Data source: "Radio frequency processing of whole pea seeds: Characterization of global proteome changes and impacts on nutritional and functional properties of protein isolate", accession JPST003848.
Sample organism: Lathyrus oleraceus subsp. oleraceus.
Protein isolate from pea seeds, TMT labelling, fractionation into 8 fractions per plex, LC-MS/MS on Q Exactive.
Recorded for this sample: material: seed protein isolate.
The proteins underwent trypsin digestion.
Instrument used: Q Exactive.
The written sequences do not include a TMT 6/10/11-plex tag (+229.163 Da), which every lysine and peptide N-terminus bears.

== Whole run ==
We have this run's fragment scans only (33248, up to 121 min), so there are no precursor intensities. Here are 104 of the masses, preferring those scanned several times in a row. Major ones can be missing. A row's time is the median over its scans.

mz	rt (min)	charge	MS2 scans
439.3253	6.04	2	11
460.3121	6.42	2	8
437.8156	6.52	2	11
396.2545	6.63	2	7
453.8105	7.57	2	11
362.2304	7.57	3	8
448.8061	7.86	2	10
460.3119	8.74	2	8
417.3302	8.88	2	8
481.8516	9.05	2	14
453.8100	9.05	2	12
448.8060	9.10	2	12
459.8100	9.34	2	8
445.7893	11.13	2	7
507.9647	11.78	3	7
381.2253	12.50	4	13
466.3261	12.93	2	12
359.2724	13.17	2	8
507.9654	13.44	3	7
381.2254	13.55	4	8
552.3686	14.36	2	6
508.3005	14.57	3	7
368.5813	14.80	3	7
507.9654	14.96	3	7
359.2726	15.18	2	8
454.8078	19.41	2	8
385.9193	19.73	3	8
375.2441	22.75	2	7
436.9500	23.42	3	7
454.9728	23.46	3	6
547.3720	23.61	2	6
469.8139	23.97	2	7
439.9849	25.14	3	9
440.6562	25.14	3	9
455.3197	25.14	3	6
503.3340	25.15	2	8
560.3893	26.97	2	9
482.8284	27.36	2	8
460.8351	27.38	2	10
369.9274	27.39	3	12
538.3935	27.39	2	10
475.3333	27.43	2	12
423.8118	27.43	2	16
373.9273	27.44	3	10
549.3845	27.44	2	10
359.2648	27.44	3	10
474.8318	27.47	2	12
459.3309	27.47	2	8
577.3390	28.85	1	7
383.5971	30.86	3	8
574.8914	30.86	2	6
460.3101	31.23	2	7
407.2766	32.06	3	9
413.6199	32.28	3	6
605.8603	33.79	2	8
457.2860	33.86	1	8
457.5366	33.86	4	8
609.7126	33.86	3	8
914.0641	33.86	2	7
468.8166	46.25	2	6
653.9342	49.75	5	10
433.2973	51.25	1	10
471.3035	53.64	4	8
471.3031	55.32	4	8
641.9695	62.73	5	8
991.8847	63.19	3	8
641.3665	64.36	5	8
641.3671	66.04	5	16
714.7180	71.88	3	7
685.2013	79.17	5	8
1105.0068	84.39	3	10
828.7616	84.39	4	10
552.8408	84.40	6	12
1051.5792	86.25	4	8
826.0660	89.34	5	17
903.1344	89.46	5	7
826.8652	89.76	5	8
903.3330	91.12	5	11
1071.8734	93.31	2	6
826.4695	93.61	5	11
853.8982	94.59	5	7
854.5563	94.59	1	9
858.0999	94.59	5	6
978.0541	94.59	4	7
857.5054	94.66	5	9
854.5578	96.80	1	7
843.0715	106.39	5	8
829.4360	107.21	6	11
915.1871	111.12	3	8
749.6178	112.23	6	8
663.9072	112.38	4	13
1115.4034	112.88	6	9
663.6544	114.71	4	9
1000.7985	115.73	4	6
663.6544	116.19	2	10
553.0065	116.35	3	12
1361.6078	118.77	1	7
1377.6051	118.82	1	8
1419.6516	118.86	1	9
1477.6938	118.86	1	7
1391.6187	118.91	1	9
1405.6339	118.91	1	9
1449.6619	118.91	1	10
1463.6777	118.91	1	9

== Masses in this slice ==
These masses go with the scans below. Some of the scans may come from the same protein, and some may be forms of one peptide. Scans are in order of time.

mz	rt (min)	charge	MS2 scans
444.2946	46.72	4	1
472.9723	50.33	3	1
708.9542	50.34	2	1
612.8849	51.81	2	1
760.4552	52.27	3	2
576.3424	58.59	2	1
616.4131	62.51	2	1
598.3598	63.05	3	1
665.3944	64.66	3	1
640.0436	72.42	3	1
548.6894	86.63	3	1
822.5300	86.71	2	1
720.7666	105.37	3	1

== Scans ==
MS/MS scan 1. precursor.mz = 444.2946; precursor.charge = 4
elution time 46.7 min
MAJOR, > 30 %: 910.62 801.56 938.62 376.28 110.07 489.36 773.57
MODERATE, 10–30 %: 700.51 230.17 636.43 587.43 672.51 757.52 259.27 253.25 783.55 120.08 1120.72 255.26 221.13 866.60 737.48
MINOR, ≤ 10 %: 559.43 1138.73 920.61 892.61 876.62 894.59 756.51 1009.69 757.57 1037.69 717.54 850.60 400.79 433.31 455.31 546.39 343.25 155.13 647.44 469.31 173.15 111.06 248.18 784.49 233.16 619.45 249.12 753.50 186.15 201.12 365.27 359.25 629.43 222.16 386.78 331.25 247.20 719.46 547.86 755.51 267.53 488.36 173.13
Fragment annotation: 376.28 [y1 +K]; 489.36 [y2 +L]; 636.43 [y3 +F]; 737.48 [y4 +T]; 587.43 [b1 +K]; 700.51 [b2 +L]; 801.56 [b3 +T]; 938.62 [b4 +H]; 1037.69 [b5 +V]; 1138.73 [b6 +T]; 359.25 [y1-NH3]; 719.46 [y4-H2O]; 783.55 [b3-H2O]; 920.61 [b4-H2O]; 1120.72 [b6-H2O]; 559.43 [a1]; 672.51 [a2]; 773.57 [a3]; 910.62 [a4]; 1009.69 [a5]; 173.13 [int. VT-CO]; 201.12 [int. VT]; 221.13 [int. TF-CO]; 249.12 [int. TF]; 110.07 [H immonium]; 120.08 [F immonium]; 230.17 [tag ion]
Proposed sequence: KLTHVTFLK
Reliability: very strong, 99%

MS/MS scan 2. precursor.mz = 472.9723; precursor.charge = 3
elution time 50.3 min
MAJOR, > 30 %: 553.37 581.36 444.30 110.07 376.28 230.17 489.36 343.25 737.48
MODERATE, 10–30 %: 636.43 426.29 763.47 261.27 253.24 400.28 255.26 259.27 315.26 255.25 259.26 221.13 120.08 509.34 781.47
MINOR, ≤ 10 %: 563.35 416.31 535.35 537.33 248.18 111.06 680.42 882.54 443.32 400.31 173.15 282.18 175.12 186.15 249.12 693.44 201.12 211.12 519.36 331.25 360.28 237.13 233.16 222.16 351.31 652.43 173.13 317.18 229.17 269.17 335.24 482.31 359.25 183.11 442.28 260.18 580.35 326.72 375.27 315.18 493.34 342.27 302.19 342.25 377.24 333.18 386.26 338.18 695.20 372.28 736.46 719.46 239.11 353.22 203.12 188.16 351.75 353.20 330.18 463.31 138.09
Relative to scan 1, this peptide measures about 357.25 Da lighter. Shared peaks include scan 1's y1, y2, y3 and y4. Moved by the same mass: scan 1's b2 to 343.25 (b1 here), b3 to 444.30 (b2 here), b4 to 581.36 (b3 here), b5 to 680.42 (b4 here), b6 to 781.47 (b5 here).
Fragment annotation: 376.28 [y1 +K]; 489.36 [y2 +L]; 636.43 [y3 +F]; 737.48 [y4 +T]; 343.25 [b1 +L]; 444.30 [b2 +T]; 581.36 [b3 +H]; 680.42 [b4 +V]; 781.47 [b5 +T]; 359.25 [y1-NH3]; 719.46 [y4-H2O]; 426.29 [b2-H2O]; 563.35 [b3-H2O]; 282.18 [b3-H2O^2]; 763.47 [b5-H2O]; 315.26 [a1]; 416.31 [a2]; 553.37 [a3]; 173.13 [int. VT-CO]; 183.11 [int. VT-H2O]; 201.12 [int. VT]; 211.12 [int. TH-CO]; 221.13 [int. TF-CO]; 237.13 [int. HV]; 239.11 [int. TH]; 249.12 [int. TF]; 338.18 [int. THV]; 110.07 [H immonium]; 120.08 [F immonium]; 230.17 [tag ion]
Proposed sequence: LTHVTFLK
Reliability: very strong, 99%

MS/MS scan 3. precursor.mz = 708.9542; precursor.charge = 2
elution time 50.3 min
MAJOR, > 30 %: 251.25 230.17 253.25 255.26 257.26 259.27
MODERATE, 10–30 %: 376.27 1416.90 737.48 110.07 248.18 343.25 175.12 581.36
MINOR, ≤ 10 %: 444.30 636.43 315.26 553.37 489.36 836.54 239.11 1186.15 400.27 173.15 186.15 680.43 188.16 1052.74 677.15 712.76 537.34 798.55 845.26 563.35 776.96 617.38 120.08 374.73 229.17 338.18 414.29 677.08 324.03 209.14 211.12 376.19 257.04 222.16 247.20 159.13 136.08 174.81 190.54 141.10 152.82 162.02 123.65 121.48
Same neutral mass as scan 2, in a different charge state and at about the same time. The peaks in common include that scan's b1, b2, b3, b4, y1, y2, y3 and y4.
Fragment annotation: 376.27 [y1 +K]; 489.36 [y2 +L]; 636.43 [y3 +F]; 737.48 [y4 +T]; 836.54 [y5 +V]; 343.25 [b1 +L]; 444.30 [b2 +T]; 581.36 [b3 +H]; 680.43 [b4 +V]; 563.35 [b3-H2O]; 315.26 [a1]; 553.37 [a3]; 1416.90 [prec]; 338.18 [int. THV]; 110.07 [H immonium]; 120.08 [F immonium]; 230.17 [tag ion]
Proposed sequence: LTHVTFLK
Reliability: very strong, 99%

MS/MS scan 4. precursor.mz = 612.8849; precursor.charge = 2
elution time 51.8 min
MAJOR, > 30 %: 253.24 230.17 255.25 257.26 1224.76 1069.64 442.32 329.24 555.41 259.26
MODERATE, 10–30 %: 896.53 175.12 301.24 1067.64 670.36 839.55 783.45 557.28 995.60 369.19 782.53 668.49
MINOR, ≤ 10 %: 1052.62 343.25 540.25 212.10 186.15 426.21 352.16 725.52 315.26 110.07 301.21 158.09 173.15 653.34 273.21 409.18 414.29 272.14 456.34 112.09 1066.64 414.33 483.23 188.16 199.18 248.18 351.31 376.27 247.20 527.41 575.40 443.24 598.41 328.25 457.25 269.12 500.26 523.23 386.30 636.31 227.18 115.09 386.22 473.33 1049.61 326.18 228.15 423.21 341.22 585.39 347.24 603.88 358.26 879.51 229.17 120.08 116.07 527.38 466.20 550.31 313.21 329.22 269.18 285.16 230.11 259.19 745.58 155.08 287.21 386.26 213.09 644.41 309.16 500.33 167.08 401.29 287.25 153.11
Fragment annotation: 175.12 [y1 +R]; 386.22 [y3 +PN]; 443.24 [y4 +G]; 500.26 [y5 +G]; 557.28 [y6 +G]; 670.36 [y7 +L]; 783.45 [y8 +I]; 896.53 [y9 +L]; 329.24 [b1 +V]; 442.32 [b2 +L]; 555.41 [b3 +I]; 668.49 [b4 +L]; 725.52 [b5 +G]; 782.53 [b6 +G]; 839.55 [b7 +G]; 158.09 [y1-NH3]; 272.14 [y2-NH3]; 369.19 [y3-NH3]; 426.21 [y4-NH3]; 483.23 [y5-NH3]; 540.25 [y6-NH3]; 653.34 [y7-NH3]; 879.51 [y9-NH3]; 301.24 [a1]; 414.33 [a2]; 527.41 [a3]; 603.88 [prec-H2O^2]; 1224.76 [prec]; 212.10 [int. GGP]; 269.12 [int. GPN]; 285.16 [int. LGGG]; 341.22 [int. ILGG]; 112.09 [R-NH3 immonium]; 230.17 [tag ion]
Proposed sequence: VLILGGGPNR
Reliability: very strong, 99%

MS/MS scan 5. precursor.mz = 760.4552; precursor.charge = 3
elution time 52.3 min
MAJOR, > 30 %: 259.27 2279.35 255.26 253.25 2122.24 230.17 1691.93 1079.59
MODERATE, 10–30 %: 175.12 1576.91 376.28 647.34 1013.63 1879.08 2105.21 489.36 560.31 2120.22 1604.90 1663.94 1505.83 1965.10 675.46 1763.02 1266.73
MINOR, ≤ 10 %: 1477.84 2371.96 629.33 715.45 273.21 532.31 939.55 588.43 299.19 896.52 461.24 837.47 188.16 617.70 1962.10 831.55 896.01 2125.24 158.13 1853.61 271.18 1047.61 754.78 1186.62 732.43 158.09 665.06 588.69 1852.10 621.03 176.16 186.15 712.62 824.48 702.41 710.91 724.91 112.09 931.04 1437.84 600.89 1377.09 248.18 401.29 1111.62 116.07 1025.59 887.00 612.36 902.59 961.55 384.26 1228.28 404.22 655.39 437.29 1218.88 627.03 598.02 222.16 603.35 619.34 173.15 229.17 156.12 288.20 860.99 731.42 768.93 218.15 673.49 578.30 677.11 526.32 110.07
Fragment annotation: nothing assigned
Proposed sequence: unassigned

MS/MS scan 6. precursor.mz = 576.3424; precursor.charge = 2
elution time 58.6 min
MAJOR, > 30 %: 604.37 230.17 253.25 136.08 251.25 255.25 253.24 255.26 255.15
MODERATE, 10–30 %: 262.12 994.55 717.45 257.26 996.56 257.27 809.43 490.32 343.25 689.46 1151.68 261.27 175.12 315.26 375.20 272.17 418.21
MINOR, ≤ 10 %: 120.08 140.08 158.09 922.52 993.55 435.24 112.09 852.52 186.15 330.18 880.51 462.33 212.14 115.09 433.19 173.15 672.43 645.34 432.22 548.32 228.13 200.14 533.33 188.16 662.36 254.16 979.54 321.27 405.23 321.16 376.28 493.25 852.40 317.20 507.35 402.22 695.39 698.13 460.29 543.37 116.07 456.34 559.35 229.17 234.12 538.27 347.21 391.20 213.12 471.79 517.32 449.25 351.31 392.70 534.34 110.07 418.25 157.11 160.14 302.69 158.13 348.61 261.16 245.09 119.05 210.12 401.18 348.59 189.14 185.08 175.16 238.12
Fragment annotation: 175.12 [y1 +R]; 272.17 [y2 +P]; 435.24 [y3 +Y]; 548.32 [y4 +I]; 662.36 [y5 +N]; 809.43 [y6 +F]; 343.25 [b1 +I]; 490.32 [b2 +F]; 604.37 [b3 +N]; 717.45 [b4 +I]; 880.51 [b5 +Y]; 157.11 [y1-H2O]; 158.09 [y1-NH3]; 254.16 [y2-H2O]; 255.15 [y2-NH3]; 418.21 [y3-NH3]; 645.34 [y5-NH3]; 315.26 [a1]; 462.33 [a2]; 689.46 [a4]; 852.52 [a5]; 1151.68 [prec]; 375.20 [int. FNI]; 391.20 [int. NIY]; 538.27 [int. FNIY]; 112.09 [R-NH3 immonium]; 120.08 [F immonium]; 136.08 [Y immonium]; 230.17 [tag ion]
Proposed sequence: IFNIYPR
Reliability: very strong, 99%

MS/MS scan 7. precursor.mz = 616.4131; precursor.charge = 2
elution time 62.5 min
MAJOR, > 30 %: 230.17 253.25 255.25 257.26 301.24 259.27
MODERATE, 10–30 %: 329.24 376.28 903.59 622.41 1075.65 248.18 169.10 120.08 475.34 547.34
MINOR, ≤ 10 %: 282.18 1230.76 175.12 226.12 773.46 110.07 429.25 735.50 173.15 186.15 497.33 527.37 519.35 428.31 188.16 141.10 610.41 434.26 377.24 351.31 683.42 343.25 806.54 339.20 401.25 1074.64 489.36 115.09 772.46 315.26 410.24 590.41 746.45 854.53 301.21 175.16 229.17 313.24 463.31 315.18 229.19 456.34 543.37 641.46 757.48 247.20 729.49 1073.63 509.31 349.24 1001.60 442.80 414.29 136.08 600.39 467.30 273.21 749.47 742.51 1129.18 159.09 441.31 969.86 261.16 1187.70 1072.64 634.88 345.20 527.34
Fragment annotation: 376.28 [y1 +K]; 475.34 [y2 +V]; 622.41 [y3 +F]; 735.50 [y4 +I]; 806.54 [y5 +A]; 903.59 [y6 +P]; 329.24 [b1 +V]; 497.33 [b3 +PA]; 610.41 [b4 +I]; 757.48 [b5 +F]; 301.24 [a1]; 729.49 [a5]; 282.18 [int. PAI]; 429.25 [int. PAIF]; 120.08 [F immonium]; 230.17 [tag ion]
Proposed sequence: VPAIFVK
Reliability: very strong, 99%

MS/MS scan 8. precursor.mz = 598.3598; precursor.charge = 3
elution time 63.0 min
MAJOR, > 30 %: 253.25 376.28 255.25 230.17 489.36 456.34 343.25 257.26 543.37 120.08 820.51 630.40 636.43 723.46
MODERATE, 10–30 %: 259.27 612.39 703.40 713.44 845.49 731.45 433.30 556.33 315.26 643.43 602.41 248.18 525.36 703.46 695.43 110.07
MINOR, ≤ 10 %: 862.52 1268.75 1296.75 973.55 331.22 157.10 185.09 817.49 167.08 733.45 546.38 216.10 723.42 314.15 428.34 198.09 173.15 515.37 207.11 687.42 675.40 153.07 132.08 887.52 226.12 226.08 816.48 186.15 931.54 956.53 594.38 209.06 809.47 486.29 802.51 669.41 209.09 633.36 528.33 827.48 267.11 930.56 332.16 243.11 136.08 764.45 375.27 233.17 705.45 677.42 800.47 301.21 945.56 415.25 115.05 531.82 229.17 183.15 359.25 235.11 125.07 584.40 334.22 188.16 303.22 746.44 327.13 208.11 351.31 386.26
Fragment annotation: 376.28 [y1 +K]; 489.36 [y2 +L]; 636.43 [y3 +F]; 723.46 [y4 +S]; 820.51 [y5 +P]; 343.25 [b1 +L]; 456.34 [b2 +L]; 543.37 [b3 +S]; 630.40 [b4 +S]; 731.45 [b5 +T]; 845.49 [b6 +N]; 973.55 [b7 +Q]; 359.25 [y1-NH3]; 705.45 [y4-H2O]; 802.51 [y5-H2O]; 930.56 [y6-H2O]; 931.54 [y6-NH3]; 525.36 [b3-H2O]; 612.39 [b4-H2O]; 713.44 [b5-H2O]; 827.48 [b6-H2O]; 956.53 [b7-NH3]; 315.26 [a1]; 428.34 [a2]; 515.37 [a3]; 602.41 [a4]; 703.46 [a5]; 817.49 [a6]; 945.56 [a7]; 157.10 [int. PS-CO]; 167.08 [int. PS-H2O]; 185.09 [int. PS]; 198.09 [int. TN-H2O]; 207.11 [int. SF-CO]; 216.10 [int. TN]; 226.12 [int. QP]; 235.11 [int. SF]; 243.11 [int. NQ]; 314.15 [int. PSF-H2O]; 332.16 [int. PSF]; 120.08 [F immonium]; 230.17 [tag ion]
Proposed sequence: LLSSTNQPSFLK
Reliability: very strong, 99%

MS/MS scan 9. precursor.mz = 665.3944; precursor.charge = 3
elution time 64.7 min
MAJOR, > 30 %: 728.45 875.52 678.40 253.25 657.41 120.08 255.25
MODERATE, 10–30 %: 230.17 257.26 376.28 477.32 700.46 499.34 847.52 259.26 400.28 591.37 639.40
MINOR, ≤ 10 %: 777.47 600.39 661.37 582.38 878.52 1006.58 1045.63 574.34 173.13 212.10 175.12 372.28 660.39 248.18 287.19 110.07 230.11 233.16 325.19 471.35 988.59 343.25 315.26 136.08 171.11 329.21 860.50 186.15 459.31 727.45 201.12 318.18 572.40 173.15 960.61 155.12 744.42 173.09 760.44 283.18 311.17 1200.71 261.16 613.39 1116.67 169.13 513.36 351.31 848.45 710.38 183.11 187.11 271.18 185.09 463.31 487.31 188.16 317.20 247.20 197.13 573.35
Fragment annotation: 376.28 [y1 +K]; 477.32 [y2 +T]; 591.37 [y3 +N]; 678.40 [y4 +S]; 777.47 [y5 +V]; 878.52 [y6 +T]; 1006.58 [y8 +GA]; 287.19 [b1 +G]; 400.28 [b2 +I]; 499.34 [b3 +V]; 600.39 [b4 +T]; 657.41 [b5 +G]; 728.45 [b6 +A]; 875.52 [b7 +F]; 1045.63 [b9 +IG]; 1116.67 [b10 +A]; 459.31 [y2-H2O]; 573.35 [y3-H2O]; 574.34 [y3-NH3]; 660.39 [y4-H2O]; 661.37 [y4-NH3]; 760.44 [y5-NH3]; 860.50 [y6-H2O]; 582.38 [b4-H2O]; 639.40 [b5-H2O]; 372.28 [a2]; 471.35 [a3]; 572.40 [a4]; 700.46 [a6]; 847.52 [a7]; 171.11 [int. IG]; 173.09 [int. AT]; 173.13 [int. VT-CO]; 183.11 [int. VT-H2O]; 187.11 [int. VS]; 201.12 [int. VT]; 212.10 [int. TGA-H2O]; 230.11 [int. TGA]; 233.16 [int. FI-CO]; 261.16 [int. FI]; 318.18 [int. FIG]; 120.08 [F immonium]; 230.17 [tag ion]
Proposed sequence: GIVTGAFIGATVSNTK
Reliability: very strong, 99%

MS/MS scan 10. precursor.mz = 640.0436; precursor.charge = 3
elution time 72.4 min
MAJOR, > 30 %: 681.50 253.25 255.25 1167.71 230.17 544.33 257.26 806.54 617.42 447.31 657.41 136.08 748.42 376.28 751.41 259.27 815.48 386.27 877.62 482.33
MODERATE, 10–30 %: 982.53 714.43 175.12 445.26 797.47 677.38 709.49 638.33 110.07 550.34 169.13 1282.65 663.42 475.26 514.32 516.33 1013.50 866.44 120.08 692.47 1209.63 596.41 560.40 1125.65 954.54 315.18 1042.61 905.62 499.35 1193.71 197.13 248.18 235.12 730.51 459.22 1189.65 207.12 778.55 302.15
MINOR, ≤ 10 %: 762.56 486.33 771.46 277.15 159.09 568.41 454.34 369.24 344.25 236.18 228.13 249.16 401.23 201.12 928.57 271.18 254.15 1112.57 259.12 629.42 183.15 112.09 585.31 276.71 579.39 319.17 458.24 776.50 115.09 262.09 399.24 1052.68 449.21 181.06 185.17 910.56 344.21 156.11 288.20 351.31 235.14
Fragment annotation: 175.12 [y1 +R]; 319.17 [y3 +GS]; 475.26 [y5 +GV]; 638.33 [y6 +Y]; 751.41 [y7 +L]; 866.44 [y8 +D]; 1013.50 [y9 +F]; 1112.57 [y10 +V]; 1209.63 [y11 +P]; 386.27 [b1 +R]; 499.35 [b2 +I]; 596.41 [b3 +P]; 709.49 [b4 +I]; 806.54 [b5 +P]; 905.62 [b6 +V]; 1052.68 [b7 +F]; 1167.71 [b8 +D]; 302.15 [y3-NH3]; 458.24 [y5-NH3]; 482.33 [b2-NH3]; 579.39 [b3-NH3]; 692.47 [b4-NH3]; 568.41 [a3]; 681.50 [a4]; 778.55 [a5]; 877.62 [a6]; 449.21 [int. DLYG]; 459.22 [int. PVFD]; 112.09 [R-NH3 immonium]; 120.08 [F immonium]; 136.08 [Y immonium]; 230.17 [tag ion]
Proposed sequence: RIPIPVFDLYGVGSR
Reliability: very strong, 99%

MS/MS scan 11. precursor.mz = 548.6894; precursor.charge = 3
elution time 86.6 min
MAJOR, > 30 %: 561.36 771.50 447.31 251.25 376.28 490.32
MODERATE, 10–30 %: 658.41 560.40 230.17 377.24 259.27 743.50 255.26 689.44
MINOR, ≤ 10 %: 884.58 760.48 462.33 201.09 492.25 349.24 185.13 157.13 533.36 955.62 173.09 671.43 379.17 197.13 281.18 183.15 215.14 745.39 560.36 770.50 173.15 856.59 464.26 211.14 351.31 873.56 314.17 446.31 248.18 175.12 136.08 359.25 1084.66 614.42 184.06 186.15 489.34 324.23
Fragment annotation: 376.28 [y1 +K]; 447.31 [y2 +A]; 560.40 [y3 +I]; 689.44 [y4 +E]; 760.48 [y5 +A]; 873.56 [y6 +L]; 377.24 [b1 +F]; 490.32 [b2 +I]; 561.36 [b3 +A]; 658.41 [b4 +P]; 771.50 [b5 +I]; 884.58 [b6 +L]; 955.62 [b7 +A]; 1084.66 [b8 +E]; 359.25 [y1-NH3]; 671.43 [y4-H2O]; 349.24 [a1]; 462.33 [a2]; 533.36 [a3]; 743.50 [a5]; 856.59 [a6]; 157.13 [int. IA-CO]; 173.09 [int. AE-CO]; 183.15 [int. PI-CO]; 185.13 [int. IA]; 201.09 [int. AE]; 211.14 [int. PI]; 314.17 [int. LAE]; 324.23 [int. PIL]; 230.17 [tag ion]
Proposed sequence: FIAPILAEIAK
Reliability: very strong, 99%

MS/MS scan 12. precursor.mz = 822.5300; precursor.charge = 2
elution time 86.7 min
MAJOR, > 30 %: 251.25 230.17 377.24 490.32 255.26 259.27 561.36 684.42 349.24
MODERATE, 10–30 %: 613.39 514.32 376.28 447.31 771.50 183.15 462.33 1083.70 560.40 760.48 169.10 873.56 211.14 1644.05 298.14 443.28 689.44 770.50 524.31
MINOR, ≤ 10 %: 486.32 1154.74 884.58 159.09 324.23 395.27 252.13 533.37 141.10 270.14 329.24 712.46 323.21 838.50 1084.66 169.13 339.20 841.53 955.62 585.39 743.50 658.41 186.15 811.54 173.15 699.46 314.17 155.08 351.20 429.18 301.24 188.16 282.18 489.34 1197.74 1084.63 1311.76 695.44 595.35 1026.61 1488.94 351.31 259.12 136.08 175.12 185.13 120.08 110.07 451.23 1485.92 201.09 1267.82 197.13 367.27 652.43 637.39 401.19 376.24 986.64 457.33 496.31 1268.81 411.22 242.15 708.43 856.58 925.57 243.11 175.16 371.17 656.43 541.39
Same neutral mass as scan 11, at another charge and at about the same time. Recurring here: scan 11's b7, b8, y1, y2, y3, y4, y5 and y6.
Fragment annotation: 376.28 [y1 +K]; 447.31 [y2 +A]; 560.40 [y3 +I]; 689.44 [y4 +E]; 760.48 [y5 +A]; 873.56 [y6 +L]; 986.64 [y7 +I]; 1083.70 [y8 +P]; 1154.74 [y9 +A]; 1267.82 [y10 +I]; 377.24 [b1 +F]; 490.32 [b2 +I]; 561.36 [b3 +A]; 658.41 [b4 +P]; 771.50 [b5 +I]; 884.58 [b6 +L]; 955.62 [b7 +A]; 1084.66 [b8 +E]; 1197.74 [b9 +I]; 349.24 [a1]; 462.33 [a2]; 533.37 [a3]; 743.50 [a5]; 856.58 [a6]; 1644.05 [prec]; 282.18 [int. IAP]; 314.17 [int. LAE]; 324.23 [int. PIL]; 395.27 [int. IAPI]; 524.31 [int. PILAE]; 637.39 [int. PILAEI]; 120.08 [F immonium]; 230.17 [tag ion]
Proposed sequence: FIAPILAEIAK
Reliability: very strong, 99%

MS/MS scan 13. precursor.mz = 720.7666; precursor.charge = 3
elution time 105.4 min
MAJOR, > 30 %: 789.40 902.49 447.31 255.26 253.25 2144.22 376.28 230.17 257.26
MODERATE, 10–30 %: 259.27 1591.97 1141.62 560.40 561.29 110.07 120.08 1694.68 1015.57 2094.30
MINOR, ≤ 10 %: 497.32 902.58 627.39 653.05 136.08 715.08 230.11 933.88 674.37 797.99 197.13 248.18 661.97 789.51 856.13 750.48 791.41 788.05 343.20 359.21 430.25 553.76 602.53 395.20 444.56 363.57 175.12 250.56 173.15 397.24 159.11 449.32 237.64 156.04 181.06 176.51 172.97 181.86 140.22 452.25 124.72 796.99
Fragment annotation: 376.28 [y1 +K]; 447.31 [y2 +A]; 560.40 [y3 +I]; 789.51 [y5 +TQ]; 902.58 [y6 +I]; 359.21 [b1 +E]; 430.25 [b2 +A]; 561.29 [b3 +M]; 674.37 [b4 +L]; 789.40 [b5 +D]; 902.49 [b6 +I]; 1015.57 [b7 +L]; 1141.62 [b9-H2O]; 230.11 [int. TQ]; 343.20 [int. ITQ]; 230.17 [tag ion]
Proposed sequence: EAMLDILGSVITQIAK
Reliability: very strong, 99%

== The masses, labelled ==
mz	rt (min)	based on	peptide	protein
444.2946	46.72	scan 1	KLTHVTFLK	Thioredoxin h (Q8GUR9)
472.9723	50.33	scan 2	LTHVTFLK	Thioredoxin h (Q8GUR9)
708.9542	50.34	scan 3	LTHVTFLK	Thioredoxin h (Q8GUR9)
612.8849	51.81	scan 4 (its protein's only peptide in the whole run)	VLILGGGPNR	Carbamoyl phosphate synthase arginine-specific large chain, chloroplastic (A0A9D5AP59) (rests on one peptide)
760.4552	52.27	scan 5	no label	-
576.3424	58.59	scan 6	IFNIYPR	dihydropyrimidinase (A0A9D4Y6S0)
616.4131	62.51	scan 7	VPAIFVK	Mutanase (A0A9D4WHN7)
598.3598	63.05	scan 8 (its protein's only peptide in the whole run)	LLSSTNQPSFLK	PFK (rests on one peptide)
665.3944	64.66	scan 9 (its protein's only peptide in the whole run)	GIVTGAFIGATVSNTK	galactinol--sucrose galactosyltransferase (A0A9D5A611) (rests on one peptide)
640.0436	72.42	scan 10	RIPIPVFDLYGVGSR	Mutanase (A0A9D4WHN7)
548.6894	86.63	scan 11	FIAPILAEIAK	Thioredoxin h (Q8GUR9)
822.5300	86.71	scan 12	FIAPILAEIAK	Thioredoxin h (Q8GUR9)
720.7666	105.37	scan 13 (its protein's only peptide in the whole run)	EAMLDILGSVITQIAK	TOG domain-containing protein (A0A9D5GV53) (rests on one peptide)

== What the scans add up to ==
- Scans 1, 2, 3, 11 and 12: 3 peptides of Thioredoxin h (KIW84_050489, Q8GUR9). These scans cover residues 44-63 of its 113 residues.
- Scans 7 and 10: 2 peptides of Mutanase (KIW84_050088, A0A9D4WHN7). These scans cover residues 126-140 and 199-205 of its 251 residues.